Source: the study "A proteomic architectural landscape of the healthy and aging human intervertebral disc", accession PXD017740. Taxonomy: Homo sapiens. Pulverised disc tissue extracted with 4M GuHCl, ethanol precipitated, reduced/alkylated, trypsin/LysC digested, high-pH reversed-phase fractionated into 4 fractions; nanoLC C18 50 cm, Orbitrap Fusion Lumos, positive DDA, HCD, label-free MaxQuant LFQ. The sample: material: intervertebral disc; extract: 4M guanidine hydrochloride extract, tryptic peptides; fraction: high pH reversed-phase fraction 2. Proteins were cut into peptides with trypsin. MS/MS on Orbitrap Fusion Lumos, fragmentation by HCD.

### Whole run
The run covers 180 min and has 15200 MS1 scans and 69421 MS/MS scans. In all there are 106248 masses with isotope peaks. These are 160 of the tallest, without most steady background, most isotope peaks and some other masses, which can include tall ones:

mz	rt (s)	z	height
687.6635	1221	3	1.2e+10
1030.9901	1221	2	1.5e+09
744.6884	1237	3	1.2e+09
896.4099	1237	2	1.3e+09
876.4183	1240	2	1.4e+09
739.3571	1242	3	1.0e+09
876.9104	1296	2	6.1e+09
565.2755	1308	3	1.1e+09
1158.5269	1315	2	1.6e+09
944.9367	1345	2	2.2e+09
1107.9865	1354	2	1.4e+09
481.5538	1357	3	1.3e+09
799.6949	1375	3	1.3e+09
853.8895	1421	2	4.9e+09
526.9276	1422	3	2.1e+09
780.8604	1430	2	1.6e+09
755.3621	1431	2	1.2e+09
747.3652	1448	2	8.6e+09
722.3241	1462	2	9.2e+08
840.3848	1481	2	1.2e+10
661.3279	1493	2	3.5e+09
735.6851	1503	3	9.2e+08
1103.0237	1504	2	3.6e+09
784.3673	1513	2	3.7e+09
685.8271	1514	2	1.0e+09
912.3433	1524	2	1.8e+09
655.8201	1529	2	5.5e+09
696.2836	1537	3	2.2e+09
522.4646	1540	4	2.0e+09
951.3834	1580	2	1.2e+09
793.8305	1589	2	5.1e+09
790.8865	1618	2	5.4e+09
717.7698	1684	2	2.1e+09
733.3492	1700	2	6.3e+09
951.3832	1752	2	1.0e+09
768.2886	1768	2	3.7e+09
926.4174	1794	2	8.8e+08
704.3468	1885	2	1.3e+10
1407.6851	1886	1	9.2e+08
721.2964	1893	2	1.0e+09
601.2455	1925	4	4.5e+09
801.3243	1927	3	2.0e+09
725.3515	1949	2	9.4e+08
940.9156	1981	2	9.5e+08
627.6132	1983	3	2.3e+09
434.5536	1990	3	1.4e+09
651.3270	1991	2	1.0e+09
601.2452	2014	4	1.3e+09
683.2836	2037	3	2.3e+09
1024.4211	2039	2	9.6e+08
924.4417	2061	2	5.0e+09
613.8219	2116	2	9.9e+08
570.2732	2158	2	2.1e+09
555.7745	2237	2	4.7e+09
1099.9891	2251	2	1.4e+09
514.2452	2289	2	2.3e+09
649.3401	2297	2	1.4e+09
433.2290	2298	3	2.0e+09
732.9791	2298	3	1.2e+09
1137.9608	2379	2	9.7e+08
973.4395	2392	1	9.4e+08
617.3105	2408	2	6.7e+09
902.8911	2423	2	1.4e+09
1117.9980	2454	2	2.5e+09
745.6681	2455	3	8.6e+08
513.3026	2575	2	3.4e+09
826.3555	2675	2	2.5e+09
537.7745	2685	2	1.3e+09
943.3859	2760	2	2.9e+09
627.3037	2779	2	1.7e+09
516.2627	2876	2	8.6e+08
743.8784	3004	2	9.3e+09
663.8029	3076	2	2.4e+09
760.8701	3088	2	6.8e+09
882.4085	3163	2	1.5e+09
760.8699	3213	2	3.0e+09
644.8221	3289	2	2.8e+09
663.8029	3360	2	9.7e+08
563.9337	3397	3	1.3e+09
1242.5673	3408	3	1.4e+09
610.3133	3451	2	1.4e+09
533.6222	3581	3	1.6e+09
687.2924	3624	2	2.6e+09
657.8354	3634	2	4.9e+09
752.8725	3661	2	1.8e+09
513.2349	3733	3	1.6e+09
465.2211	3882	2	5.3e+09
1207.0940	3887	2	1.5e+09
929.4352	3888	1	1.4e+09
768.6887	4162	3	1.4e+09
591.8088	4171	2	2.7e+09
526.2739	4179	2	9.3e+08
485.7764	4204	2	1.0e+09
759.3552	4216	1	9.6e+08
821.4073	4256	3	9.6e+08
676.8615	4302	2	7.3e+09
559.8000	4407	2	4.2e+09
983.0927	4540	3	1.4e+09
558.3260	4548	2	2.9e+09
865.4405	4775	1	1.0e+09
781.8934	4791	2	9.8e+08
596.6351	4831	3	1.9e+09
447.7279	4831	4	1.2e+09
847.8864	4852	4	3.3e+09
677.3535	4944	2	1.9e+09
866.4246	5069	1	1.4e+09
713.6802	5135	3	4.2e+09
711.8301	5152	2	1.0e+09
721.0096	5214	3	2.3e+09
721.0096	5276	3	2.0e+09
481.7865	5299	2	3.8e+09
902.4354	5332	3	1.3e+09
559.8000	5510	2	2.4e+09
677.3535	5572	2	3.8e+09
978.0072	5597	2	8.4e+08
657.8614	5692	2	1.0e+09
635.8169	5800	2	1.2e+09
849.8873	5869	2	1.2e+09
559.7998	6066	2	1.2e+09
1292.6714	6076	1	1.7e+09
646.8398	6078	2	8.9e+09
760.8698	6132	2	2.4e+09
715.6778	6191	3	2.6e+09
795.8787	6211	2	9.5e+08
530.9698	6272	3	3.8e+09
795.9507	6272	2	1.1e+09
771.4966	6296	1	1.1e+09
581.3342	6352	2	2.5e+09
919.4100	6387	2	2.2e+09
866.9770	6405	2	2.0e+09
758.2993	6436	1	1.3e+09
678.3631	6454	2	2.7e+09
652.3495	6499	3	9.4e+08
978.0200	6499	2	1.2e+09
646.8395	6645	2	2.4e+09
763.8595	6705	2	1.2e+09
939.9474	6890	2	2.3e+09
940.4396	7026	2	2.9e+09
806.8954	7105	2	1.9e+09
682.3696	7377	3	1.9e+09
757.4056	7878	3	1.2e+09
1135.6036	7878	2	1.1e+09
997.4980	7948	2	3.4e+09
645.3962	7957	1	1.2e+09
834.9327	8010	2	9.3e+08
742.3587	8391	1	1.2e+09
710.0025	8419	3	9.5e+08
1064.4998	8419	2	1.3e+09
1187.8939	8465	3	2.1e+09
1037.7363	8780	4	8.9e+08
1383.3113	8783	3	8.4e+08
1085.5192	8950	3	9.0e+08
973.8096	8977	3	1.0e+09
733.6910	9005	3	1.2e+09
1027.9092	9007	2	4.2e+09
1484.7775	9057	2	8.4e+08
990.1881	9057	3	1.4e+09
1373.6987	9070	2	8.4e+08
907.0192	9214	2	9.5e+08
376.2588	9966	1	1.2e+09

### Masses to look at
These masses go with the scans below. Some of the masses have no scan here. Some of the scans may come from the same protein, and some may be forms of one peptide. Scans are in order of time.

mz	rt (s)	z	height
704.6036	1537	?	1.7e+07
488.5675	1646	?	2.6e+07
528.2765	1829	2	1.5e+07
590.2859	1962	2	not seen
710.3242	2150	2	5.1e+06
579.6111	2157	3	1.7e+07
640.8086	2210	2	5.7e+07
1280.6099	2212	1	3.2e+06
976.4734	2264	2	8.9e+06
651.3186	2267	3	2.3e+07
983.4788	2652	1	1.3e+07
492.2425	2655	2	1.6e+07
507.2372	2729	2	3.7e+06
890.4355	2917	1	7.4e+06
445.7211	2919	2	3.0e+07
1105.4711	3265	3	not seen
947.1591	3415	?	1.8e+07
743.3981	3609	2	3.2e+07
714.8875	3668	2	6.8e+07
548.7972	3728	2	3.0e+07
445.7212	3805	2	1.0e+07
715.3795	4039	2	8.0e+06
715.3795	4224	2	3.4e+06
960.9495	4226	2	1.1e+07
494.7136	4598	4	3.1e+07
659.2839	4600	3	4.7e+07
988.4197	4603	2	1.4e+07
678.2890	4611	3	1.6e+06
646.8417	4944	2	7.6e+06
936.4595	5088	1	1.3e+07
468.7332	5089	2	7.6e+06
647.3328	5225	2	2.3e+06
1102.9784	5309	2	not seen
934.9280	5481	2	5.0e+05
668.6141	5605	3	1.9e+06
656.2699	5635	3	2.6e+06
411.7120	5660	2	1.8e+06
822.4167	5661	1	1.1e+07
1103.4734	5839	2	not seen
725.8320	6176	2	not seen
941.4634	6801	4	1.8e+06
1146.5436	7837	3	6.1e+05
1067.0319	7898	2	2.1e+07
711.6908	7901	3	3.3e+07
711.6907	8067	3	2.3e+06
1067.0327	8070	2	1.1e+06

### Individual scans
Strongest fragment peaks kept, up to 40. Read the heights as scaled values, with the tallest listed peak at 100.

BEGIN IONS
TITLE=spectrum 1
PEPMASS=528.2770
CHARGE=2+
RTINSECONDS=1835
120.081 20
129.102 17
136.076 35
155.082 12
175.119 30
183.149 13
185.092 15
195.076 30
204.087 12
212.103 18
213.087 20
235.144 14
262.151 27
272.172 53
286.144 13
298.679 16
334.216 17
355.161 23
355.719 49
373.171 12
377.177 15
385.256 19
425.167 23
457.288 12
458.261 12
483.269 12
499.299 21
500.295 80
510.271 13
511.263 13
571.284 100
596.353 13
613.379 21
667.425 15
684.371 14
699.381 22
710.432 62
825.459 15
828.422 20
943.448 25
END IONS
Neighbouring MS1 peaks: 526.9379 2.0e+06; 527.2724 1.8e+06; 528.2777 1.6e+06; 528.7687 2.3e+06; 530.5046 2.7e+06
Labelled peaks: 175.12 y1 +R | 272.17 y2 +P | 500.30 y4 +GK(carb) | 613.38 y5 +L | 710.43 y6 +P | 355.72 y6^2 | 825.46 y7 +D | 483.27 y4-NH3 | 596.35 y5-NH3 | 298.68 y5-NH3^2 | 213.09 b2-H2O | 425.17 b4-H2O
Sequence: ETDPLGK(carb)PR
How sure: 0.90
From: Target of Nesh-SH3 (ABI3BP, Q7Z7G0)

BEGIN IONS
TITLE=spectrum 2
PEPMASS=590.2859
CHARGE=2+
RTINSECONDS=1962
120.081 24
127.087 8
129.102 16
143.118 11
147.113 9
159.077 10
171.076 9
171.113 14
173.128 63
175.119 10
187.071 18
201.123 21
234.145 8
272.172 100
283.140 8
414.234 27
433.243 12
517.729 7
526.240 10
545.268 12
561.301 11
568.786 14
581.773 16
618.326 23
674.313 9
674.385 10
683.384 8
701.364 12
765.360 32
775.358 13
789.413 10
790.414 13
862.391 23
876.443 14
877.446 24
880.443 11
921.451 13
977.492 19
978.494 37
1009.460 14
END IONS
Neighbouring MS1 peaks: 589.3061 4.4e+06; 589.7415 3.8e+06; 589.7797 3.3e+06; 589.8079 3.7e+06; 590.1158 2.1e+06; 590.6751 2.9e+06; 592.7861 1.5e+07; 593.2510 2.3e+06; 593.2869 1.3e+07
Labelled peaks: 175.12 y1 +R | 272.17 y2 +P | 545.27 y5 +SAD | 674.31 y6 +E | 775.36 y7 +T | 862.39 y8 +S | 1009.46 y9 +F | 171.11 b2 +VA | 143.12 a2 | 581.77 precursor-NH3^2 | 120.08 immonium F
Sequence: VAFSTESADPR
How sure: 0.99
From: Target of Nesh-SH3 (ABI3BP, Q7Z7G0)

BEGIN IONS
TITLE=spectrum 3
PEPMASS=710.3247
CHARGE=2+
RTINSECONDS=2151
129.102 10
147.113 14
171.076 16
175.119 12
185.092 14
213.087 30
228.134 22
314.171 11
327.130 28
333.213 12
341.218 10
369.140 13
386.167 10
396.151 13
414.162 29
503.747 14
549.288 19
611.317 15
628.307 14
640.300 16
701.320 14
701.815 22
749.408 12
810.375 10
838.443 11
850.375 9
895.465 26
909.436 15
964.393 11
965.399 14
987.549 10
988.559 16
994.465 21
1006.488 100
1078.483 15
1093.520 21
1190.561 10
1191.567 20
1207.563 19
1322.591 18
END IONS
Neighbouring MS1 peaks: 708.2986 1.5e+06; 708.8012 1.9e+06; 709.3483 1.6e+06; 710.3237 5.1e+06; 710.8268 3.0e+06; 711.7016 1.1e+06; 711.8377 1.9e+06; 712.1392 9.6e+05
Labelled peaks: 147.11 y1 +K | 333.21 y3 +SV | 549.29 y5 +TD | 749.41 y7 +SI | 909.44 y8 +C(cam) | 1006.49 y9 +P | 503.75 y9^2 | 1093.52 y10 +S | 1207.56 y11 +N | 1322.59 y12 +D | 213.09 b2 +PD | 327.13 b3 +N | 414.16 b4 +S | 129.10 y1-H2O | 396.15 b4-H2O | 185.09 a2 | 386.17 a4 | 701.32 precursor-H2O^2 | 701.82 precursor-NH3^2
Sequence: PDNSPC(cam)SITDSVK
How sure: 0.99
From: Target of Nesh-SH3 (ABI3BP, Q7Z7G0)

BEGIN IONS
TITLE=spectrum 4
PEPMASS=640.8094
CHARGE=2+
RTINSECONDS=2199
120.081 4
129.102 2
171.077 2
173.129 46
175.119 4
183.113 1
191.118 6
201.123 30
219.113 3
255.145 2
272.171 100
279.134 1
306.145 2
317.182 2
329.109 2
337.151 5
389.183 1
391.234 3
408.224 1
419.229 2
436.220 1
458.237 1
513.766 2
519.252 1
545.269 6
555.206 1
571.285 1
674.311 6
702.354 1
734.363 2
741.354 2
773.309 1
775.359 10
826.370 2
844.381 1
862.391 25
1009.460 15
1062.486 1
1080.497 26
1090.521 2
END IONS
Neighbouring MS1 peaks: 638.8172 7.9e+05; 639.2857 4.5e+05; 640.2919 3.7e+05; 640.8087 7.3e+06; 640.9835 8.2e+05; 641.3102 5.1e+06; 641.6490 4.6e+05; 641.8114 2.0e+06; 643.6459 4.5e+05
Relative to scan 2, the neutral mass is about 101.05 Da heavier. Shared peaks include that scan's y1, y2, y5, y6, y7 and y8.
Labelled peaks: 175.12 y1 +R | 272.17 y2 +P | 458.24 y4 +AD | 545.27 y5 +S | 674.31 y6 +E | 775.36 y7 +T | 862.39 y8 +S | 1080.50 y10 +AF | 201.12 b2 +TV | 419.23 b4 +AF | 255.15 y2-NH3 | 844.38 y8-H2O | 1062.49 y10-H2O | 183.11 b2-H2O | 173.13 a2 | 391.23 a4 | 191.12 internal AF-CO | 219.11 internal AF | 306.15 internal AFS | 120.08 immonium F
Sequence: TVAFSTESADPR
How sure: 0.99
From: Target of Nesh-SH3 (ABI3BP, Q7Z7G0)

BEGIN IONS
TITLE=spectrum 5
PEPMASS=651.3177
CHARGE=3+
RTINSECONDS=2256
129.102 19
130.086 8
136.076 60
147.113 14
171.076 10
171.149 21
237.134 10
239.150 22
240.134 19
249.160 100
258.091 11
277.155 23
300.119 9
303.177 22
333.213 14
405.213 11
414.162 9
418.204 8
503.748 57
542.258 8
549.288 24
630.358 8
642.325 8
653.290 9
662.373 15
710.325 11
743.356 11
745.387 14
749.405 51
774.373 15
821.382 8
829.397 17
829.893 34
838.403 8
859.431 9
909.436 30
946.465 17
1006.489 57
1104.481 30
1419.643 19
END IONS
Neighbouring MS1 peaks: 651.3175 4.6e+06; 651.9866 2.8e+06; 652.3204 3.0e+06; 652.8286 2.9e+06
Relative to scan 3, this peptide measures about 532.30 Da heavier. The peaks in common include that scan's y1, y3, y5, y7, y8, y9 and y9^2. Shifted by that mass: scan 3's b2 to 745.39 (b6 here), b3 to 859.43 (b7 here), b4 to 946.47 (b8 here).
Labelled peaks: 147.11 y1 +K | 333.21 y3 +SV | 549.29 y5 +TD | 662.37 y6 +I | 749.41 y7 +S | 909.44 y8 +C(cam) | 1006.49 y9 +P | 503.75 y9^2 | 1419.64 y13 | 710.33 y13^2 | 774.37 y14^2 +K | 838.40 y15^2 +Q | 277.16 b2 +YI | 405.21 b3 +Q | 630.36 b5 +KP | 745.39 b6 +D | 859.43 b7 +N | 946.47 b8 +S | 129.10 y1-H2O | 130.09 y1-NH3 | 653.29 y12-NH3^2 | 829.40 y15-H2O^2 | 829.89 y15-NH3^2 | 249.16 a2 | 258.09 internal PC(cam) | 414.16 internal PDNS | 136.08 immonium Y
Sequence: YIQKPDNSPC(cam)SITDSVK
How sure: 0.99
From: Target of Nesh-SH3 (ABI3BP, Q7Z7G0)

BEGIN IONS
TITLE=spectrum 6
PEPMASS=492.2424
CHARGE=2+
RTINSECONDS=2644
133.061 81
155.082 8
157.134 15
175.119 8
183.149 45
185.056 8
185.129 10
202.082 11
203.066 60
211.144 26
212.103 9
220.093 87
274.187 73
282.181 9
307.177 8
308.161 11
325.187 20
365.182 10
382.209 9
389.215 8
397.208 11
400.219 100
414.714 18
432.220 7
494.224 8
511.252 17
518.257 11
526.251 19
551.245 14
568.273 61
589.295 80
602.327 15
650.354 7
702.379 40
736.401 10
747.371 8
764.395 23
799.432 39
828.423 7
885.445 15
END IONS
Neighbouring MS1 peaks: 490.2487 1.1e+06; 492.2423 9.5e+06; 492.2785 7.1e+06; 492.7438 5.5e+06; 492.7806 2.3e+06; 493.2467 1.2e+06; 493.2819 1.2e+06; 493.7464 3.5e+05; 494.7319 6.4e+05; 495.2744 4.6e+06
Labelled peaks: 133.06 y1 +N | 220.09 y2 +S | 212.10 b2 +NP | 325.19 b3 +L | 382.21 b4 +G | 511.25 b5 +E | 568.27 b6 +G | 764.40 b8 +PV | 202.08 y2-H2O | 203.07 y2-NH3 | 307.18 b3-H2O | 308.16 b3-NH3 | 365.18 b4-NH3 | 494.22 b5-NH3 | 551.25 b6-NH3 | 747.37 b8-NH3 | 736.40 a8 | 155.08 internal GP | 183.15 internal PL-CO | 211.14 internal PL | 397.21 internal PLGE
Sequence: NPLGEGPVSN
How sure: 0.99
From: Target of Nesh-SH3 (ABI3BP, Q7Z7G0)

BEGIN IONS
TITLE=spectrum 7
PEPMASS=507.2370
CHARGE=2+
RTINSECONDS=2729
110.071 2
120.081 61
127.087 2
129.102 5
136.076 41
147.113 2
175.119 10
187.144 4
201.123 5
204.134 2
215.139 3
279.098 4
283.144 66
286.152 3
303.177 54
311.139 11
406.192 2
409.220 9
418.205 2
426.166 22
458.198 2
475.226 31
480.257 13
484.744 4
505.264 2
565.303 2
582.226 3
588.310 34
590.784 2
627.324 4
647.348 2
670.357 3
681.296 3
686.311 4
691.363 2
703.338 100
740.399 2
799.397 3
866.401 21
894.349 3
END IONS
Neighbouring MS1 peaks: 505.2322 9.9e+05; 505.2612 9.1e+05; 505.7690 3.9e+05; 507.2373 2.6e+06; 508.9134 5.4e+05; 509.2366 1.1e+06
Labelled peaks: 175.12 y1 +R | 303.18 y2 +Q | 418.21 y3 +D | 475.23 y4 +G | 588.31 y5 +I | 703.34 y6 +N(deam) | 866.40 y7 +Y | 311.14 b2 +FY | 426.17 b3 +N(deam) | 286.15 y2-NH3 | 458.20 y4-NH3 | 686.31 y6-NH3 | 283.14 a2 | 279.10 internal YN(deam) | 120.08 immonium F | 136.08 immonium Y
Sequence: FYN(deam)IGDQR
How sure: 0.99
From: Target of Nesh-SH3 (ABI3BP, Q7Z7G0)

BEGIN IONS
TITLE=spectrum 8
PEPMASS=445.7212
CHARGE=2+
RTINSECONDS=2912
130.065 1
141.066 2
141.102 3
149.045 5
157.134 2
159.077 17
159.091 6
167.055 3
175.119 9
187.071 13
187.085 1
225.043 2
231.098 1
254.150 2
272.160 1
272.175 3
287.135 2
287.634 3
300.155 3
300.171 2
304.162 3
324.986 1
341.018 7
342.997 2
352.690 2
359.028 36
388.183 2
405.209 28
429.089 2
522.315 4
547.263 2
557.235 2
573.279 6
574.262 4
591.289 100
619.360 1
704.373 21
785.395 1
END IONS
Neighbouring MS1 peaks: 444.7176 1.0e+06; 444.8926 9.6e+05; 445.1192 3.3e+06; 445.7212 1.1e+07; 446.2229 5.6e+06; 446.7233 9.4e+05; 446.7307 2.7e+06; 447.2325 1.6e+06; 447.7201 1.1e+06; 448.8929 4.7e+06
Labelled peaks: 175.12 y1 +R | 304.16 y2 +E | 405.21 y3 +T | 591.29 y4 +W | 704.37 y5 +I | 352.69 y5^2 | 187.07 b2 +DA | 300.16 b3 +I | 287.14 y2-NH3 | 388.18 y3-NH3 | 573.28 y4-H2O | 574.26 y4-NH3 | 287.63 y4-NH3^2 | 159.08 a2 | 272.16 a3 | 231.10 internal TE | 272.18 internal IW-CO | 300.17 internal IW | 159.09 immonium W
Sequence: DAIWTER
How sure: 0.99
From: Target of Nesh-SH3 (ABI3BP, Q7Z7G0)

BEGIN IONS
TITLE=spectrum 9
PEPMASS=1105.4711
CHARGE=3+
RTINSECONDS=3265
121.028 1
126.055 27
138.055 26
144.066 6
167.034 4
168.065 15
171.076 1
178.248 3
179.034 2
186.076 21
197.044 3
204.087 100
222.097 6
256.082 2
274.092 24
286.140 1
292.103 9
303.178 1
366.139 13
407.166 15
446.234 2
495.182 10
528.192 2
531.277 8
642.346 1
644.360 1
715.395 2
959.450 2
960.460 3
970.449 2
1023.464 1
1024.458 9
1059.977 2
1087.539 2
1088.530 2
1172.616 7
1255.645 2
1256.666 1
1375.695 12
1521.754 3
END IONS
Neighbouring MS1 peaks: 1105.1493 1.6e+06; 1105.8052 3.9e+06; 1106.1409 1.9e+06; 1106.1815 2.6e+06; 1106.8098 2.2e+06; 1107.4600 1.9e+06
Labelled peaks: 531.28 y5 | 644.36 y6 +L | 715.40 y7 +A | 642.35 b6 | 138.06 HexNAc fragment oxonium | 144.07 HexNAc fragment oxonium | 168.07 HexNAc-2H2O oxonium | 186.08 HexNAc-H2O oxonium | 204.09 HexNAc oxonium | 274.09 NeuAc-H2O oxonium | 292.10 NeuAc oxonium | 366.14 HexHexNAc oxonium | 528.19 Hex2HexNAc oxonium | 1172.62 Y0 | 1375.70 Y1 | 1521.75 Y1+Fuc
Sequence: N(HexNAc6Hex3Fuc1NeuAc1)ETLALPAESK
How sure: 0.90
From: Target of Nesh-SH3 (ABI3BP, Q7Z7G0)

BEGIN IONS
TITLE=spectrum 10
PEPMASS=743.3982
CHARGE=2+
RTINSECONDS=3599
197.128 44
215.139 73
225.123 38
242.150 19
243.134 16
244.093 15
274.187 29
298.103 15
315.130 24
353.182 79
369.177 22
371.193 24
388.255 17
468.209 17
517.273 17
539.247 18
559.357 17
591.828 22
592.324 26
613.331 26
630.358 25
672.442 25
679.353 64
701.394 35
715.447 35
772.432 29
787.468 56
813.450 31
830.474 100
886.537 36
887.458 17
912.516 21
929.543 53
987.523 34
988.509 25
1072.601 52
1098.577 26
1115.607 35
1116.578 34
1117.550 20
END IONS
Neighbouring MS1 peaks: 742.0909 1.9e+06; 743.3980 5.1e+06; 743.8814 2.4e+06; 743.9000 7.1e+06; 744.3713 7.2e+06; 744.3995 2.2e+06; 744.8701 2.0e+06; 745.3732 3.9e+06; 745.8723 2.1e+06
Labelled peaks: -
Sequence: (cam)-TGQQLTSDQLPIK
How sure: 0.40
Close rivals: another sequence or form (prob. 0.60)
From: Target of Nesh-SH3 (ABI3BP, Q7Z7G0), if the peptide is right

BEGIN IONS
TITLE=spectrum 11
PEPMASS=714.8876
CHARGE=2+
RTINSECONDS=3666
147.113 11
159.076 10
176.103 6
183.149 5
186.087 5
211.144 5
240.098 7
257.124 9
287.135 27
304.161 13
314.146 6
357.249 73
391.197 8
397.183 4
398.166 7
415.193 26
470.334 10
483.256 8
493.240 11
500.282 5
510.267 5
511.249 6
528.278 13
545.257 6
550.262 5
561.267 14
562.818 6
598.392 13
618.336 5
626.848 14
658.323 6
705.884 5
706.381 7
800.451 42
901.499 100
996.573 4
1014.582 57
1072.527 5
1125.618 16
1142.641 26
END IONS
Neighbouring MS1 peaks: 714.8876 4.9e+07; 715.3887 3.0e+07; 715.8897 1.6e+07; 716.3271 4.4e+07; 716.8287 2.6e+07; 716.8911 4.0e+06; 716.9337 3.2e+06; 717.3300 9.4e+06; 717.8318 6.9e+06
Labelled peaks: 147.11 y1 +K | 357.25 y3 +PI | 470.33 y4 +L | 598.39 y5 +Q | 800.45 y7 +SD | 901.50 y8 +T | 1014.58 y9 +L | 1142.64 y10 +Q | 159.08 b2 +TG | 287.14 b3 +Q | 415.19 b4 +Q | 528.28 b5 +L | 1072.53 b10 | 996.57 y9-H2O | 1125.62 y10-NH3 | 562.82 y10-H2O^2 | 626.85 y11-H2O^2 | 397.18 b4-H2O | 398.17 b4-NH3 | 510.27 b5-H2O | 511.25 b5-NH3 | 500.28 a5 | 705.88 precursor-H2O^2 | 706.38 precursor-NH3^2 | 183.15 internal LP-CO | 186.09 internal GQ | 211.14 internal LP | 257.12 internal QQ | 314.15 internal GQQ
Sequence: TGQQLTSDQLPIK
How sure: 0.99
From: Target of Nesh-SH3 (ABI3BP, Q7Z7G0)

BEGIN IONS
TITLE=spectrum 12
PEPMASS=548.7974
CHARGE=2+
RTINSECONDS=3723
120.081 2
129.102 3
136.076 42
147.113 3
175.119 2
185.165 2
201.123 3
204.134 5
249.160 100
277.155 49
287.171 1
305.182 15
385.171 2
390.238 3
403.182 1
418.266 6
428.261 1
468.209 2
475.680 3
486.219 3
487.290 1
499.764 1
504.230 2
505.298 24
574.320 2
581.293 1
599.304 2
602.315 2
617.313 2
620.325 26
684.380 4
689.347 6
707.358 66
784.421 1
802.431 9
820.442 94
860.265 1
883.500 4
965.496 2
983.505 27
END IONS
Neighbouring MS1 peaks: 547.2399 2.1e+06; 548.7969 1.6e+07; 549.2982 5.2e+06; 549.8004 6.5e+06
Labelled peaks: 147.11 y1 +K | 204.13 y2 +G | 305.18 y3 +T | 418.27 y4 +L | 505.30 y5 +S | 620.33 y6 +D | 707.36 y7 +S | 820.44 y8 +L | 983.51 y9 +Y | 277.16 b2 +IY | 390.24 b3 +L | 129.10 y1-H2O | 287.17 y3-H2O | 487.29 y5-H2O | 602.32 y6-H2O | 689.35 y7-H2O | 802.43 y8-H2O | 965.50 y9-H2O | 249.16 a2 | 201.12 internal LS | 403.18 internal LSDS | 136.08 immonium Y
Sequence: IYLSDSLTGK
How sure: 0.99
From: Target of Nesh-SH3 (ABI3BP, Q7Z7G0)

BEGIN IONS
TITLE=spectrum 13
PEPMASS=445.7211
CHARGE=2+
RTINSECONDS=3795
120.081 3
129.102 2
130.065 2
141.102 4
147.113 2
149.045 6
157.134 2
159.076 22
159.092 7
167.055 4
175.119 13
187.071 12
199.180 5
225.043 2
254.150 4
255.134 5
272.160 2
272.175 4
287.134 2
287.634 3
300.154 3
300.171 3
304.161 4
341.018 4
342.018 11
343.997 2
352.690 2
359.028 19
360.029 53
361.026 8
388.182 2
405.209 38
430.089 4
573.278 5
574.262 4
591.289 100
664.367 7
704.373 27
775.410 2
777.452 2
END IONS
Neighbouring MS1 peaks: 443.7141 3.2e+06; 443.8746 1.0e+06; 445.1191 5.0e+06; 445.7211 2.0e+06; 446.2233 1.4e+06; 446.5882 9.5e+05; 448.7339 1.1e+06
Same precursor as scan 8, but 15 min later. Shared peaks include that scan's b2, b3, y1, y2, y3, y4, y5 and y5^2.
Labelled peaks: 175.12 y1 +R | 304.16 y2 +E | 405.21 y3 +T | 591.29 y4 +W | 704.37 y5 +I | 352.69 y5^2 | 775.41 y6 +A | 187.07 b2 +DA | 300.15 b3 +I | 287.13 y2-NH3 | 388.18 y3-NH3 | 573.28 y4-H2O | 574.26 y4-NH3 | 287.63 y4-NH3^2 | 159.08 a2 | 272.16 a3 | 272.18 internal IW-CO | 300.17 internal IW | 159.09 immonium W
Sequence: DAIWTER
How sure: 0.99
From: Target of Nesh-SH3 (ABI3BP, Q7Z7G0)

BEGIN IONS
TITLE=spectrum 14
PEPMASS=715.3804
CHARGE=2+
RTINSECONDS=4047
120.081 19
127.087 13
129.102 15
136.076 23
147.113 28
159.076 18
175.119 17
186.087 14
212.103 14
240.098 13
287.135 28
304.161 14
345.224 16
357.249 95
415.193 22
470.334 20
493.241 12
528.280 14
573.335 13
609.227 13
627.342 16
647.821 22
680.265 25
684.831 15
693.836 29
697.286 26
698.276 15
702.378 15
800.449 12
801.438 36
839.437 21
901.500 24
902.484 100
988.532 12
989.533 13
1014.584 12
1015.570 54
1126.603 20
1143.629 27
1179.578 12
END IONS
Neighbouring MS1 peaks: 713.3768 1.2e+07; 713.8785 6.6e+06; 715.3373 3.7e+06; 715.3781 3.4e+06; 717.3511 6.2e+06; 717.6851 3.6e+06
Against scan 11, this peptide measures about 0.99 Da heavier. The peaks in common include scan 11's b2, b3, b4, b5, y1, y3 and y4. Shifted by that mass: that scan's y7 to 801.44, y8 to 902.48, y9 to 1015.57, y10 to 1143.63.
Labelled peaks: 147.11 y1 +K | 357.25 y3 +PI | 470.33 y4 +L | 801.44 y7 +SDQ(deam) | 902.48 y8 +T | 1015.57 y9 +L | 1143.63 y10 +Q | 159.08 b2 +TG | 287.14 b3 +Q | 415.19 b4 +Q | 528.28 b5 +L | 129.10 y1-H2O | 1126.60 y10-NH3 | 627.34 y11-H2O^2 | 186.09 internal GQ
Sequence: TGQQLTSDQ(deam)LPIK
How sure: 0.95
From: Target of Nesh-SH3 (ABI3BP, Q7Z7G0)

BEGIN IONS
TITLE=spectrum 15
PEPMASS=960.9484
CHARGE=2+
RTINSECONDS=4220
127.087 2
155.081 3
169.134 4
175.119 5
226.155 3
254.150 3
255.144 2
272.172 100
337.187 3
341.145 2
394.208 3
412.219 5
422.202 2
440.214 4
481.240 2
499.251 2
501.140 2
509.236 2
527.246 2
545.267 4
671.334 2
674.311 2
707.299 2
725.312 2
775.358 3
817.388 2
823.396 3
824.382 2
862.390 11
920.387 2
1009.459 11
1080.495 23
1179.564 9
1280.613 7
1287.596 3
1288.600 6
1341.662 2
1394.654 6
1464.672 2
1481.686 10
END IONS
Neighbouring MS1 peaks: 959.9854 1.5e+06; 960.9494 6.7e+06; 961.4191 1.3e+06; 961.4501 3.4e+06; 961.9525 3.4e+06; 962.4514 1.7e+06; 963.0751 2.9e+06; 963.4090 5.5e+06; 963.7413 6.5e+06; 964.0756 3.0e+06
Relative to scan 4, this peptide measures about 640.28 Da heavier. Recurring here: scan 4's y1, y2, y5, y6, y7, y8 and y10.
Labelled peaks: 175.12 y1 +R | 272.17 y2 +P | 545.27 y5 +SAD | 674.31 y6 +E | 775.36 y7 +T | 862.39 y8 +S | 1009.46 y9 +F | 1080.50 y10 +A | 1179.56 y11 +V | 1280.61 y12 +T | 1394.65 y13 +N | 1481.69 y14 +S | 341.15 b4 | 440.21 b5 +V | 527.25 b6 +S | 255.14 y2-NH3 | 1464.67 y14-NH3 | 422.20 b5-H2O | 509.24 b6-H2O | 725.31 b8-NH3 | 823.40 b9-H2O | 824.38 b9-NH3 | 412.22 a5 | 499.25 a6 | 127.09 internal GP-CO | 155.08 internal GP | 254.15 internal GPV
Sequence: GEGPVSNTVAFSTESADPR
How sure: 0.99
From: Target of Nesh-SH3 (ABI3BP, Q7Z7G0)

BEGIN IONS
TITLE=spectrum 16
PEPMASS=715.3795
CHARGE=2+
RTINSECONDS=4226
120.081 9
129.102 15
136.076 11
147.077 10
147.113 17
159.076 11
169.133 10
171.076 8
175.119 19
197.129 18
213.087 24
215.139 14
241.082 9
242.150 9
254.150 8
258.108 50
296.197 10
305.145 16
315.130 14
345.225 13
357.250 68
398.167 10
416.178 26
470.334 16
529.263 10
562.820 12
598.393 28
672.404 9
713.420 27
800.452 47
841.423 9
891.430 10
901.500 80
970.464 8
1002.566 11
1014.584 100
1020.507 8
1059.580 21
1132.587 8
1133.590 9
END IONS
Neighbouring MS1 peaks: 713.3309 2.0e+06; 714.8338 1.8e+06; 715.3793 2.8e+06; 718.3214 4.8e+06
The same precursor as scan 14, but 3 min later. A modification may sit on another residue here, which would move the fragments between the two sites. Shared peaks include scan 14's b2, y1, y3 and y4.
Labelled peaks: 147.11 y1 +K | 357.25 y3 +PI | 470.33 y4 +L | 598.39 y5 +Q | 713.42 y6 +D | 800.45 y7 +S | 901.50 y8 +T | 1014.58 y9 +L | 159.08 b2 +TG | 416.18 b4 +Q(deam)Q | 529.26 b5 +L | 129.10 y1-H2O | 562.82 y10-H2O^2 | 398.17 b4-H2O | 197.13 internal LT-H2O | 215.14 internal LT | 242.15 internal QL | 258.11 internal Q(deam)Q | 315.13 internal GQ(deam)Q
Sequence: TGQ(deam)QLTSDQLPIK
How sure: 0.70
Close rivals: TGQQ(deam)LTSDQLPIK (prob. 0.25)
Too few site-determining ions to place the modification firmly.
From: Target of Nesh-SH3 (ABI3BP, Q7Z7G0)

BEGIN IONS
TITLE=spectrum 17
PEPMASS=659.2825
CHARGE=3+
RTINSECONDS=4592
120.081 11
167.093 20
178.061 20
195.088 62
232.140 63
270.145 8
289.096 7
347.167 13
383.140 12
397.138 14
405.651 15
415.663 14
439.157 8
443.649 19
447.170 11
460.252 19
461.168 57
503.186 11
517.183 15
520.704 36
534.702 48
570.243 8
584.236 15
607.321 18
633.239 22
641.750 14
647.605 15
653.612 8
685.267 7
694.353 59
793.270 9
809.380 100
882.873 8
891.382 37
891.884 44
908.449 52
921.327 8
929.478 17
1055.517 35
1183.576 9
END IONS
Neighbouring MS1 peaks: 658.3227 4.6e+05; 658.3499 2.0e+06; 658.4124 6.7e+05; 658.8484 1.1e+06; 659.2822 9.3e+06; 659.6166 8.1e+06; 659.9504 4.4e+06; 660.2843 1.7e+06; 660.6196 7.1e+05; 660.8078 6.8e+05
Labelled peaks: 232.14 y2 +GR | 347.17 y3 +D | 460.25 y4 +L | 607.32 y5 +F | 694.35 y6 +S | 809.38 y7 +D | 908.45 y8 +V | 1055.52 y9 +F | 1183.58 y10 +Q | 891.38 y15^2 | 195.09 b2 +GH | 633.24 b6 | 793.27 b7 +C(cam) | 397.14 b7^2 | 921.33 b8 +Q | 461.17 b8^2 | 534.70 b9^2 +F | 584.24 b10^2 +V | 641.75 b11^2 +D | 685.27 b12^2 +S | 882.87 y15-NH3^2 | 167.09 a2 | 653.61 precursor-NH3^3 | 289.10 internal C(cam)Q | 439.16 internal HGED | 120.08 immonium F | 891.88 y15^2 13C
Sequence: GHGEDHC(cam)QFVDSFLDGR
How sure: 0.99
From: Target of Nesh-SH3 (ABI3BP, Q7Z7G0)

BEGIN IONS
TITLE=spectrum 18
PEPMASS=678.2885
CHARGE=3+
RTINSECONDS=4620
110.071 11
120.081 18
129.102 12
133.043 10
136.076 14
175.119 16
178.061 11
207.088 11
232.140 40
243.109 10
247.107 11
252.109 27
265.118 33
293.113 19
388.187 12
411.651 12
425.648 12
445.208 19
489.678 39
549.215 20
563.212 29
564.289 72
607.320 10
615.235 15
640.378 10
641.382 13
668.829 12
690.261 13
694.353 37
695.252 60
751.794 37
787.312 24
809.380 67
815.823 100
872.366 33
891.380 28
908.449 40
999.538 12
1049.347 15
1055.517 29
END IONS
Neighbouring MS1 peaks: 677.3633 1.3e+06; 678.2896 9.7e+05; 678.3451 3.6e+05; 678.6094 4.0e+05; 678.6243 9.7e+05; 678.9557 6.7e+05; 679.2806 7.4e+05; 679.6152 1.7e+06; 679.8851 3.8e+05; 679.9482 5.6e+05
Labelled peaks: 175.12 y1 +R | 232.14 y2 +G | 607.32 y5 +FLD | 694.35 y6 +S | 809.38 y7 +D | 908.45 y8 +V | 1055.52 y9 +F | 891.38 y15^2 | 252.11 b2 +GH(cam) | 690.26 b6 | 425.65 b7^2 +C(cam) | 489.68 b8^2 +Q | 563.21 b9^2 +F | 787.31 b13^2 | 110.07 immonium H | 120.08 immonium F | 133.04 immonium C(cam)
Sequence: GH(cam)GEDHC(cam)QFVDSFLDGR
How sure: 0.35
Close rivals: (cam)-GHGEDHC(cam)QFVDSFLDGR (prob. 0.30); GHGEDH(cam)C(cam)QFVDSFLDGR (prob. 0.10); another sequence or form (prob. 0.25)
Too few site-determining ions to place the modification firmly.
From: Target of Nesh-SH3 (ABI3BP, Q7Z7G0), if the peptide is right

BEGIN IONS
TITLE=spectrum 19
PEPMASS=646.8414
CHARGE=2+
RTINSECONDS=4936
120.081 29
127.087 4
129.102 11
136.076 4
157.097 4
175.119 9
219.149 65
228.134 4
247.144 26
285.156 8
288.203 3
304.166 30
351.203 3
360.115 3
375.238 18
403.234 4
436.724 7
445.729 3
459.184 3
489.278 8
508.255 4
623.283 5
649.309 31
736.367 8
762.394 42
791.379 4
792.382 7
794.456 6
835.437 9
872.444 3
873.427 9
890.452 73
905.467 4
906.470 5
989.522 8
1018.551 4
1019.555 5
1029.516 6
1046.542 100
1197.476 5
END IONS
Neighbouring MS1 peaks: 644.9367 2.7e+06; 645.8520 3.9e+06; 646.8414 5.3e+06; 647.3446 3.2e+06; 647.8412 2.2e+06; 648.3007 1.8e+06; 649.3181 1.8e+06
Labelled peaks: 175.12 y1 +R | 288.20 y2 +L | 375.24 y3 +S | 489.28 y4 +N | 649.31 y5 +C(cam) | 762.39 y6 +L | 890.45 y7 +Q | 445.73 y7^2 | 989.52 y8 +V | 1046.54 y9 +G | 247.14 b2 +FV | 304.17 b3 +G | 403.23 b4 +V | 872.44 y7-H2O | 873.43 y7-NH3 | 436.72 y7-H2O^2 | 1029.52 y9-NH3 | 219.15 a2 | 129.10 internal VG-CO | 157.10 internal VG | 228.13 internal VQ | 285.16 internal GVQ | 120.08 immonium F
Sequence: FVGVQLC(cam)NSLR
How sure: 0.99
From: Target of Nesh-SH3 (ABI3BP, Q7Z7G0)

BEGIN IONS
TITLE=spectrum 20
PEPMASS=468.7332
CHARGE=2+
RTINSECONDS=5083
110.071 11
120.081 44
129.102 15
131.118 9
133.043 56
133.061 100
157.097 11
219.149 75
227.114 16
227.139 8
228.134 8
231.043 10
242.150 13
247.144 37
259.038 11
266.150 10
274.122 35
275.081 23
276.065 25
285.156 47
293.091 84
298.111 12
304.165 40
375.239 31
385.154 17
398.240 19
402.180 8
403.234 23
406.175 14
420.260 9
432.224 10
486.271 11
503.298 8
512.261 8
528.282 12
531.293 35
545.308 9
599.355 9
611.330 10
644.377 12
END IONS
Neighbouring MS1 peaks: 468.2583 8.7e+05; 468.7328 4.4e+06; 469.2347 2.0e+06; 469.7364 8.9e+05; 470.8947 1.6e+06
Against scan 19, this peptide measures about 356.22 Da lighter. The peaks in common include that scan's b2, b3 and b4. Shifted by that mass: scan 19's y4 to 133.06 (y1 here), y5 to 293.09 (y2 here), y6 to 406.18 (y3 here).
Labelled peaks: 133.06 y1 +N | 293.09 y2 +C(cam) | 406.18 y3 +L | 247.14 b2 +FV | 304.17 b3 +G | 403.23 b4 +V | 531.29 b5 +Q | 644.38 b6 +L | 275.08 y2-H2O | 276.07 y2-NH3 | 219.15 a2 | 375.24 a4 | 503.30 a5 | 129.10 internal VG-CO | 157.10 internal VG | 228.13 internal VQ | 242.15 internal QL | 274.12 internal LC(cam) | 285.16 internal GVQ | 398.24 internal GVQL | 402.18 internal QLC(cam) | 120.08 immonium F | 133.04 immonium C(cam)
Sequence: FVGVQLC(cam)N
How sure: 0.99
From: Target of Nesh-SH3 (ABI3BP, Q7Z7G0)

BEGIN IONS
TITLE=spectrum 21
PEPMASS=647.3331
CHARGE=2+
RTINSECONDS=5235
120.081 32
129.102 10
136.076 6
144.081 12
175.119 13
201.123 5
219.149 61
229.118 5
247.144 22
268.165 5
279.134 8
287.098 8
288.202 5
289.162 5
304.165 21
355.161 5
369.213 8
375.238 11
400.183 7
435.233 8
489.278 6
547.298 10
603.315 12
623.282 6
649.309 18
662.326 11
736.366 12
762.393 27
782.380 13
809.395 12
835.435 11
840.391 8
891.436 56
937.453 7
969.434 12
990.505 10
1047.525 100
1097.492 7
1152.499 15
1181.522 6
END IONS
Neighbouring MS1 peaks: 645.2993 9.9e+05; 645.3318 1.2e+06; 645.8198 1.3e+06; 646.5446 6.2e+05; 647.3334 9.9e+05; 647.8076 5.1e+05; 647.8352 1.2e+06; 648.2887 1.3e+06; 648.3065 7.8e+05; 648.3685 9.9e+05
Relative to scan 19, this peptide measures about 0.98 Da heavier. Recurring here: scan 19's b2, b3, y1, y2, y3, y4, y5 and y6. Shifted by that mass: that scan's y7 to 891.44, y8 to 990.51, y9 to 1047.53.
Labelled peaks: 175.12 y1 +R | 288.20 y2 +L | 375.24 y3 +S | 489.28 y4 +N | 649.31 y5 +C(cam) | 762.39 y6 +L | 891.44 y7 +Q(deam) | 990.51 y8 +V | 1047.53 y9 +G | 247.14 b2 +FV | 304.17 b3 +G | 219.15 a2 | 201.12 internal SL | 229.12 internal VQ(deam) | 120.08 immonium F
Sequence: FVGVQ(deam)LC(cam)NSLR
How sure: 0.99
From: Target of Nesh-SH3 (ABI3BP, Q7Z7G0)

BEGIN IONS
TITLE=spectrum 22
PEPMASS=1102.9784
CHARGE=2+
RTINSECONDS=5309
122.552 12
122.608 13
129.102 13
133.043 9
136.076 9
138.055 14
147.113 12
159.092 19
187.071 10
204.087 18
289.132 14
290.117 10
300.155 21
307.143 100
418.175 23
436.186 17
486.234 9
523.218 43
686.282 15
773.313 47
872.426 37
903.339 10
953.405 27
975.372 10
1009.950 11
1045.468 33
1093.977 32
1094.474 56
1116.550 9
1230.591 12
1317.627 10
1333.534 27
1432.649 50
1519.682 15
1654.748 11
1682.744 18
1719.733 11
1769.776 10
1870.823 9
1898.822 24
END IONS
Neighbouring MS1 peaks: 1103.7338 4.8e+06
Against scan 8, this peptide measures about 1314.51 Da heavier. Recurring here: that scan's b2 and b3. Shifted by that mass, divided by the ion's charge: scan 8's y3 to 1719.73 (y14 here), y5^2 to 1009.95 (y16^2 here).
Labelled peaks: 147.11 y1 +K | 307.14 y2 +C(cam) | 436.19 y3 +E | 523.22 y4 +S | 686.28 y5 +Y | 773.31 y6 +S | 975.37 y8 +SD | 1333.53 y11 +PFN | 1719.73 y14 +TER | 953.41 y15^2 +W | 1009.95 y16^2 +I | 1045.47 y17^2 +A | 187.07 b2 +DA | 300.16 b3 +I | 486.23 b4 +W | 872.43 b7 +TER | 1116.55 b9 +PF | 1230.59 b10 +N | 1317.63 b11 +S | 1432.65 b12 +D | 1519.68 b13 +S | 1682.74 b14 +Y | 1769.78 b15 +S | 1898.82 b16 +E | 129.10 y1-H2O | 289.13 y2-H2O | 290.12 y2-NH3 | 418.18 y3-H2O | 1654.75 a14 | 1870.82 a16 | 1093.98 precursor-H2O^2 | 1094.47 precursor-NH3^2 | 133.04 immonium C(cam) | 136.08 immonium Y | 159.09 immonium W
Sequence: DAIWTERPFNSDSYSEC(cam)K
How sure: 0.99
From: Target of Nesh-SH3 (ABI3BP, Q7Z7G0)

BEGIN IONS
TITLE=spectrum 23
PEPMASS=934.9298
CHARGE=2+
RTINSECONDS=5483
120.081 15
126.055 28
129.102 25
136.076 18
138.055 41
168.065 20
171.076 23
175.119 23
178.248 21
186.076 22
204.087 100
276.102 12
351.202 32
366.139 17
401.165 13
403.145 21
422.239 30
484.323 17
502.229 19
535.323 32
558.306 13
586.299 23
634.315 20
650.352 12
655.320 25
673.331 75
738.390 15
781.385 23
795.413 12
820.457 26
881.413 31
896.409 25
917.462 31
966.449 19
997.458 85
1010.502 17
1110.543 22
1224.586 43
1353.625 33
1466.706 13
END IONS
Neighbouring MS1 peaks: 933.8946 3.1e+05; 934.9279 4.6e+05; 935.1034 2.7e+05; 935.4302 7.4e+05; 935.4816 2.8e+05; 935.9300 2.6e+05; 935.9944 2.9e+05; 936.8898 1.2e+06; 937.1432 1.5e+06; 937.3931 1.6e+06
Labelled peaks: 175.12 y1 +R | 634.32 y6 | 781.39 y7 +F | 896.41 y8 +D | 997.46 y9 +T | 1110.54 y10 +I | 1224.59 y11 +N | 1353.63 y12 +E | 1466.71 y13 +L | 403.15 b4 | 120.08 immonium F
Sequence: SGEELENITDFSSSPTR
How sure: 0.99
From: Target of Nesh-SH3 (ABI3BP, Q7Z7G0)

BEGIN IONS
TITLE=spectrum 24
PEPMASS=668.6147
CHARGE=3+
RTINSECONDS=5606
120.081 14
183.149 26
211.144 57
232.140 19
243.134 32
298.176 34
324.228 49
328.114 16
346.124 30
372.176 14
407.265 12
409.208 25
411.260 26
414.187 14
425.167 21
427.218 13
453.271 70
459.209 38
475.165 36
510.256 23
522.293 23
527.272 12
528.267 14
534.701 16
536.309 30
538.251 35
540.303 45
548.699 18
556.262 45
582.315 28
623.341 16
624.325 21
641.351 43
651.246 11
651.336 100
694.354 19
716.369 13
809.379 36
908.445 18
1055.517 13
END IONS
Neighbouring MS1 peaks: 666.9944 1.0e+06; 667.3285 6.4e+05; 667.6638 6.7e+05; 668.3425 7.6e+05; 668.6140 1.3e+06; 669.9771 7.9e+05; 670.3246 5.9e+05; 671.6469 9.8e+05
Labelled peaks: -
Sequence: unidentified

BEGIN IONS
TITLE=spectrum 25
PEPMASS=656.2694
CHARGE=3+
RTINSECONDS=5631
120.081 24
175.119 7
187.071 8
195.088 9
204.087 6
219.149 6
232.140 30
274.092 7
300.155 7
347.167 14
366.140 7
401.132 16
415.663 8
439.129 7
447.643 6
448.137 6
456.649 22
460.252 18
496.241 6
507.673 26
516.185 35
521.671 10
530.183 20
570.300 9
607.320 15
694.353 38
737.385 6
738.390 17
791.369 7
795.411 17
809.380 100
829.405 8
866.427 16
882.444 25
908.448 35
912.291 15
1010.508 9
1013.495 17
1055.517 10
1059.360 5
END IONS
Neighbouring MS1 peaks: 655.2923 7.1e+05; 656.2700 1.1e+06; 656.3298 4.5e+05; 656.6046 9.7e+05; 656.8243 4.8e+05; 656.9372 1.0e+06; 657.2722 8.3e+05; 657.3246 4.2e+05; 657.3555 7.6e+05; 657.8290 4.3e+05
Compared with scan 17, the neutral mass is about 9.04 Da lighter. Shared peaks include scan 17's y2, y3, y4, y5, y6, y7, y8 and y9. Shifted by that mass, divided by the ion's charge: that scan's b8 to 912.29, b8^2 to 456.65, b9^2 to 530.18.
Labelled peaks: 175.12 y1 +R | 232.14 y2 +G | 347.17 y3 +D | 460.25 y4 +L | 607.32 y5 +F | 694.35 y6 +S | 809.38 y7 +D | 908.45 y8 +V | 1055.52 y9 +F | 195.09 b2 +GH | 912.29 b8 | 456.65 b8^2 | 1059.36 b9 +F | 530.18 b9^2 | 791.37 y7-H2O | 447.64 b8-H2O^2 | 448.14 b8-NH3^2 | 521.67 b9-NH3^2 | 187.07 internal GE | 120.08 immonium F
Sequence: GHGEDHC(triox)QFVDSFLDGR
How sure: 0.80
Close rivals: another sequence or form (prob. 0.20)
From: Target of Nesh-SH3 (ABI3BP, Q7Z7G0), if the peptide is right

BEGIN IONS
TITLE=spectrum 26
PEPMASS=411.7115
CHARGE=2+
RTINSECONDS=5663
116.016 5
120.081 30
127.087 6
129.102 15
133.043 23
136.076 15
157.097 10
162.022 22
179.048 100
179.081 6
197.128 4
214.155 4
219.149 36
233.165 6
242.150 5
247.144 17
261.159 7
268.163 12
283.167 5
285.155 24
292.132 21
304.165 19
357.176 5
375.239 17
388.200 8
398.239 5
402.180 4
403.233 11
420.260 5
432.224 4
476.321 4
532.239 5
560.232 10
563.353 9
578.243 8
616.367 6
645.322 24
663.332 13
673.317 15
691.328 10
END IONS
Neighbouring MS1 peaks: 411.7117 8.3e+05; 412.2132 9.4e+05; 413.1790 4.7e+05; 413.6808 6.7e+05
Relative to scan 20, this peptide measures about 114.04 Da lighter. Recurring here: scan 20's b2, b3 and b4. Moved by the same mass: scan 20's y2 to 179.05 (y1 here), y3 to 292.13 (y2 here).
Labelled peaks: 179.05 y1 +C(cam) | 292.13 y2 +L | 247.14 b2 +FV | 304.17 b3 +G | 403.23 b4 +V | 402.18 y3-H2O | 219.15 a2 | 375.24 a4 | 129.10 internal VG-CO | 157.10 internal VG | 214.16 internal QL-CO | 242.15 internal QL | 285.16 internal GVQ | 398.24 internal GVQL | 120.08 immonium F | 133.04 immonium C(cam)
Sequence: FVGVQLC(cam)
How sure: 0.98
From: Target of Nesh-SH3 (ABI3BP, Q7Z7G0)

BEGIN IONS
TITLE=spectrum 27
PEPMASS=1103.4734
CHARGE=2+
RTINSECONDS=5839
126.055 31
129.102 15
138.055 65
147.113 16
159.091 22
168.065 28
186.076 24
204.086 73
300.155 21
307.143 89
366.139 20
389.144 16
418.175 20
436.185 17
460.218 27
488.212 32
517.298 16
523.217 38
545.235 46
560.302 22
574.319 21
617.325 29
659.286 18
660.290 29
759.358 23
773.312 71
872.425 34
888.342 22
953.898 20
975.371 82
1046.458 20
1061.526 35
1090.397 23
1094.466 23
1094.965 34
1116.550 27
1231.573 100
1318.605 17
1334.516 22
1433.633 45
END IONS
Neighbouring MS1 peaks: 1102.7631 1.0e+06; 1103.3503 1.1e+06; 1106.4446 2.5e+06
Compared with scan 22, this peptide measures about 0.99 Da heavier. Recurring here: that scan's b7, b9, y1, y2, y3, y4, y6 and y8. Shifted by that mass, divided by the ion's charge: that scan's b10 to 1231.57, b11 to 1318.61, b12 to 1433.63, y11 to 1334.52, y15^2 to 953.90.
Labelled peaks: 147.11 y1 +K | 307.14 y2 +C(cam) | 436.19 y3 +E | 523.22 y4 +S | 773.31 y6 +SY | 888.34 y7 +D | 975.37 y8 +S | 1090.40 y9 +N(deam) | 1334.52 y11 +PF | 953.90 y15^2 | 300.16 b3 +DAI | 872.43 b7 | 1116.55 b9 +PF | 1231.57 b10 +N(deam) | 1318.61 b11 +S | 1433.63 b12 +D | 129.10 y1-H2O | 418.18 y3-H2O | 1094.47 precursor-H2O^2 | 1094.97 precursor-NH3^2 | 159.09 immonium W
Sequence: DAIWTERPFN(deam)SDSYSEC(cam)K
How sure: 0.99
From: Target of Nesh-SH3 (ABI3BP, Q7Z7G0)

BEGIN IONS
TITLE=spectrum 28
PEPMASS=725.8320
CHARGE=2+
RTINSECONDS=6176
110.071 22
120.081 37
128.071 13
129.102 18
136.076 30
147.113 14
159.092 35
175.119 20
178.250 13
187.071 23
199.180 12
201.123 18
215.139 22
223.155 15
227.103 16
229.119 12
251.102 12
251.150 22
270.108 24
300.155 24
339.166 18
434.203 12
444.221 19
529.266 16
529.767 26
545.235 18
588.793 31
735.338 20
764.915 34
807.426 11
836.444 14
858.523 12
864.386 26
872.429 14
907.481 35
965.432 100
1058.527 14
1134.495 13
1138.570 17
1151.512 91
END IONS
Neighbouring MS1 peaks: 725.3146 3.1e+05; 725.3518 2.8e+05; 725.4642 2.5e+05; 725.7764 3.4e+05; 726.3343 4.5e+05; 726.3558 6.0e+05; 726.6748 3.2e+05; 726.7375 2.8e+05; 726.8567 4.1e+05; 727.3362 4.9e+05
Against scan 8, the neutral mass is about 560.22 Da heavier. Shared peaks include that scan's b2 and b3. Moved by the same mass: that scan's y1 to 735.34 (y6 here), y2 to 864.39 (y7 here), y3 to 965.43 (y8 here), y4 to 1151.51 (y9 here).
Labelled peaks: 735.34 y6 | 864.39 y7 +E | 965.43 y8 +T | 1151.51 y9 +W | 187.07 b2 +DA | 300.16 b3 +I | 872.43 b7 | 1134.50 y9-NH3 | 120.08 immonium F | 159.09 immonium W
Sequence: DAIWTERPFNSD
How sure: 0.99
From: Target of Nesh-SH3 (ABI3BP, Q7Z7G0)

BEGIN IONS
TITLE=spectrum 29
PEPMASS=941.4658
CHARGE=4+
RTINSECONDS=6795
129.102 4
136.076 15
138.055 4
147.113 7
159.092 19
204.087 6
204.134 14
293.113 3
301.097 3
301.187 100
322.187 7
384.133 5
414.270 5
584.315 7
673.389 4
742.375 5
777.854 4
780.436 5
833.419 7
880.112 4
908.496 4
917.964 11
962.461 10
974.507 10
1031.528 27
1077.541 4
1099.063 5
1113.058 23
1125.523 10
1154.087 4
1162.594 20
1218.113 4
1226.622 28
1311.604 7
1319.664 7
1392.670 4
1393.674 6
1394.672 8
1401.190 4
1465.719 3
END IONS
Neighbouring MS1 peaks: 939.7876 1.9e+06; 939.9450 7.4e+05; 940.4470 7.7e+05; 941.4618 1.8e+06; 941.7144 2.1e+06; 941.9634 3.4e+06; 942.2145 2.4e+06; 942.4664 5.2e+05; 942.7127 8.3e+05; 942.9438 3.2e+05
Labelled peaks: 147.11 y1 +K | 204.13 y2 +G | 301.19 y3 +P | 414.27 y4 +I | 673.39 y7 +GTT | 833.42 y8 +C(cam) | 962.46 y9 +E | 1125.52 y10 +Y | 1311.60 y11 +W | 584.32 b5 | 780.44 b7 +PV | 908.50 b8 +Q | 917.96 b17^2 | 974.51 b18^2 +I | 1031.53 b19^2 +N | 1113.06 b20^2 +Y | 742.38 b20^3 | 1162.59 b21^2 +V | 1226.62 b22^2 +Q | 1319.66 b23^2 +W | 880.11 b23^3 | 1401.19 b24^2 +Y | 1465.72 b25^2 +E | 129.10 y1-H2O | 1154.09 b21-NH3^2 | 1218.11 b22-NH3^2 | 1392.67 b24-NH3^2 | 293.11 internal YE | 136.08 immonium Y | 159.09 immonium W
Sequence: AVRQEPVQFGEIGGHTQINYVQWYEC(cam)GTTIPGK
How sure: 0.99
From: Target of Nesh-SH3 (ABI3BP, Q7Z7G0)

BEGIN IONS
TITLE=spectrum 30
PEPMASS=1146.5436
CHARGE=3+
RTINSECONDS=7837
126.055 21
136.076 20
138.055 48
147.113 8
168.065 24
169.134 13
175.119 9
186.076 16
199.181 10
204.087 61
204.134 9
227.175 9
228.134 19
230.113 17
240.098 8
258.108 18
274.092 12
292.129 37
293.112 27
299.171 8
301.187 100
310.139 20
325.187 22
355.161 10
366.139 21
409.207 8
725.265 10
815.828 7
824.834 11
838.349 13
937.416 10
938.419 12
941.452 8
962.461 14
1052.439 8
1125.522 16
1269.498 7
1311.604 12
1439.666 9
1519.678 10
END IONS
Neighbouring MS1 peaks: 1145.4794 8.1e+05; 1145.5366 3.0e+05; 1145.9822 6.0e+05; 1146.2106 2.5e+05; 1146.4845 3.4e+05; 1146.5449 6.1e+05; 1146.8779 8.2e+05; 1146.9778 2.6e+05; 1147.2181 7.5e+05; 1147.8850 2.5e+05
Labelled peaks: 147.11 y1 +K | 204.13 y2 +G | 301.19 y3 +P | 962.46 y9 | 1125.52 y10 +Y | 1311.60 y11 +W | 1439.67 y12 +Q | 258.11 b2 +QE | 355.16 b3 +P | 240.10 b2-H2O | 230.11 a2 | 228.13 internal IGG | 325.19 internal PVQ | 136.08 immonium Y
Sequence: QEPVQFGEIGGHTQINYVQWYEC(cam)GTTIPGK as its M+1 isotope
How sure: 0.65
Close rivals: QEPVQFGEIGGHTQIN(deam)YVQWYEC(cam)GTTIPGK (prob. 0.10); QEPVQ(deam)FGEIGGHTQINYVQWYEC(cam)GTTIPGK (prob. 0.05); another sequence or form (prob. 0.20)
From: Target of Nesh-SH3 (ABI3BP, Q7Z7G0)

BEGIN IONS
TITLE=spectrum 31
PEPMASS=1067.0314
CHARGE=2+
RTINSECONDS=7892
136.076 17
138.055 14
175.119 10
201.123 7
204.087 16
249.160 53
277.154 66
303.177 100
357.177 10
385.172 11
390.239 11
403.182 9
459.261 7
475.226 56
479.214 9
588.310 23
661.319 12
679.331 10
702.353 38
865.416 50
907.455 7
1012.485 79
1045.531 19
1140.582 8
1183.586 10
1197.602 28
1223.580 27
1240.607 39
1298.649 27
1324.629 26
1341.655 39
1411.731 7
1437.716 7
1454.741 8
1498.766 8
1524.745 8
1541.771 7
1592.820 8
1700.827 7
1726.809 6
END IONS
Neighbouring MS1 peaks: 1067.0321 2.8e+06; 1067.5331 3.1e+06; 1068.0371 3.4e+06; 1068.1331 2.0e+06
Compared with scan 12, the neutral mass is about 1036.47 Da heavier. Shared peaks include scan 12's b2 and b3. Moved by the same mass: that scan's y1 to 1183.59 (y9 here), y2 to 1240.61 (y10 here), y3 to 1341.66 (y11 here), y4 to 1454.74 (y12 here), y5 to 1541.77 (y13 here).
Labelled peaks: 175.12 y1 +R | 303.18 y2 +Q | 475.23 y4 +GD | 588.31 y5 +I | 702.35 y6 +N | 865.42 y7 +Y | 1012.49 y8 +F | 1183.59 y9 +K(carb) | 1240.61 y10 +G | 1341.66 y11 +T | 1454.74 y12 +L | 1541.77 y13 +S | 277.15 b2 +IY | 390.24 b3 +L | 679.33 b6 +SDS | 1223.58 y10-NH3 | 1324.63 y11-NH3 | 1437.72 y12-NH3 | 1524.75 y13-NH3 | 1726.81 y15-NH3 | 459.26 b4-H2O | 661.32 b6-H2O | 249.16 a2 | 201.12 internal LS | 403.18 internal LSDS | 479.21 internal YLSD | 136.08 immonium Y
Sequence: IYLSDSLTGK(carb)FYNIGDQR
How sure: 0.90
From: Target of Nesh-SH3 (ABI3BP, Q7Z7G0)

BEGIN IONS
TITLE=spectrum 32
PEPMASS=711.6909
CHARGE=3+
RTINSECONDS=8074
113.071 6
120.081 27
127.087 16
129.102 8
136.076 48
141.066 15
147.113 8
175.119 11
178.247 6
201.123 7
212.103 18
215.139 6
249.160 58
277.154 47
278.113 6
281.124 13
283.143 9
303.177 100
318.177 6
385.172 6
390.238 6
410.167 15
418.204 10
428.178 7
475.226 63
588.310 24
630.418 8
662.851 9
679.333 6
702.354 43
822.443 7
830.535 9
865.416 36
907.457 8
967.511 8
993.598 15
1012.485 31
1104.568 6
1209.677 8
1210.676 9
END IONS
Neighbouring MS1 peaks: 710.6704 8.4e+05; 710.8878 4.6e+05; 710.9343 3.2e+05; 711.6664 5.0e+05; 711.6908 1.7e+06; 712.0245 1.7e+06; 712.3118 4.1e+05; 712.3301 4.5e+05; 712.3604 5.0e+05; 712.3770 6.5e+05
Same neutral mass as scan 31, at another charge, but 3 min later. Recurring here: scan 31's b6, y1, y2, y4, y5, y6, y7 and y8.
Labelled peaks: 175.12 y1 +R | 303.18 y2 +Q | 418.20 y3 +D | 475.23 y4 +G | 588.31 y5 +I | 702.35 y6 +N | 865.42 y7 +Y | 1012.49 y8 +F | 277.15 b2 +IY | 390.24 b3 +L | 679.33 b6 +SDS | 249.16 a2 | 201.12 internal LS | 215.14 internal LT | 278.11 internal YN | 120.08 immonium F | 136.08 immonium Y
Sequence: IYLSDSLTGK(carb)FYNIGDQR
How sure: 0.90
From: Target of Nesh-SH3 (ABI3BP, Q7Z7G0)

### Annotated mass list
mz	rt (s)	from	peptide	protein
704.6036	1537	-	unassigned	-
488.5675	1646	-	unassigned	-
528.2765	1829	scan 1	ETDPLGK(carb)PR	ABI3BP
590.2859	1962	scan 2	VAFSTESADPR	ABI3BP
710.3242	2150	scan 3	PDNSPC(cam)SITDSVK	ABI3BP
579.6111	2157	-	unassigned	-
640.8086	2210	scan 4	TVAFSTESADPR	ABI3BP
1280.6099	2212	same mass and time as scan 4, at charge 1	TVAFSTESADPR	ABI3BP
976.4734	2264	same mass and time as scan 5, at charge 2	YIQKPDNSPC(cam)SITDSVK	ABI3BP
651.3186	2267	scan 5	YIQKPDNSPC(cam)SITDSVK	ABI3BP
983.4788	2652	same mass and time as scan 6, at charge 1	NPLGEGPVSN	ABI3BP
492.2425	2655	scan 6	NPLGEGPVSN	ABI3BP
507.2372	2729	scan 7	FYN(deam)IGDQR	ABI3BP
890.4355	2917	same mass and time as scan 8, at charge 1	DAIWTER	ABI3BP
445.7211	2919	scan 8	DAIWTER	ABI3BP
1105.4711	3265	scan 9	N(HexNAc6Hex3Fuc1NeuAc1)ETLALPAESK	ABI3BP
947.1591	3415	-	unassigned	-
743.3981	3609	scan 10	(cam)-TGQQLTSDQLPIK (only a guess)	ABI3BP, if the peptide is right
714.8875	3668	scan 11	TGQQLTSDQLPIK	ABI3BP
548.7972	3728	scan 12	IYLSDSLTGK	ABI3BP
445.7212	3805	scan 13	DAIWTER	ABI3BP
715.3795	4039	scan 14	TGQQLTSDQ(deam)LPIK	ABI3BP
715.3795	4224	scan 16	TGQ(deam)QLTSDQLPIK (site uncertain)	ABI3BP
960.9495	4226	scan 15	GEGPVSNTVAFSTESADPR	ABI3BP
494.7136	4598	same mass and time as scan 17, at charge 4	GHGEDHC(cam)QFVDSFLDGR	ABI3BP
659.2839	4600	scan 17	GHGEDHC(cam)QFVDSFLDGR	ABI3BP
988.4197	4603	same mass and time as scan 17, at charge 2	GHGEDHC(cam)QFVDSFLDGR	ABI3BP
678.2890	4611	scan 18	GH(cam)GEDHC(cam)QFVDSFLDGR (only a guess)	ABI3BP, if the peptide is right
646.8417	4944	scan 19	FVGVQLC(cam)NSLR	ABI3BP
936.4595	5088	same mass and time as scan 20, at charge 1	FVGVQLC(cam)N	ABI3BP
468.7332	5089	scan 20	FVGVQLC(cam)N	ABI3BP
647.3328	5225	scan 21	FVGVQ(deam)LC(cam)NSLR	ABI3BP
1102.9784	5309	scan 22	DAIWTERPFNSDSYSEC(cam)K	ABI3BP
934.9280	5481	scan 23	SGEELENITDFSSSPTR	ABI3BP
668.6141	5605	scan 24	unassigned	-
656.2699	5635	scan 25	GHGEDHC(triox)QFVDSFLDGR (uncertain)	ABI3BP, if the peptide is right
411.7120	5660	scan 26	FVGVQLC(cam)	ABI3BP
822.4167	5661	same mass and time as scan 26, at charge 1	FVGVQLC(cam)	ABI3BP
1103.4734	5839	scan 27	DAIWTERPFN(deam)SDSYSEC(cam)K	ABI3BP
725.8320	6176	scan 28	DAIWTERPFNSD	ABI3BP
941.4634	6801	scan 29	AVRQEPVQFGEIGGHTQINYVQWYEC(cam)GTTIPGK	ABI3BP
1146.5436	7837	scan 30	QEPVQFGEIGGHTQINYVQWYEC(cam)GTTIPGK as its M+1 isotope (modification uncertain)	ABI3BP
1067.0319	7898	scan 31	IYLSDSLTGK(carb)FYNIGDQR	ABI3BP
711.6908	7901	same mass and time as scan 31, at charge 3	IYLSDSLTGK(carb)FYNIGDQR	ABI3BP
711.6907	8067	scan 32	IYLSDSLTGK(carb)FYNIGDQR	ABI3BP
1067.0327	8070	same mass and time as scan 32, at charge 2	IYLSDSLTGK(carb)FYNIGDQR	ABI3BP

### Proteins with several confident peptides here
- Scans 1, 2, 3, 4, 5, 6, 7, 8, 9, 11, 12, 13, 14, 15, 16, 17, 19, 20, 21, 22, 23, 26, 27, 28, 29, 30, 31 and 32: 22 peptides of Target of Nesh-SH3 (ABI3BP, Q7Z7G0). These scans cover residues 306-316, 765-790, 798-814, 908-929, 939-956, 969-979, 982-1029 and 1035-1067 of its 1068 residues. Scans 10, 18 and 25 may belong here too.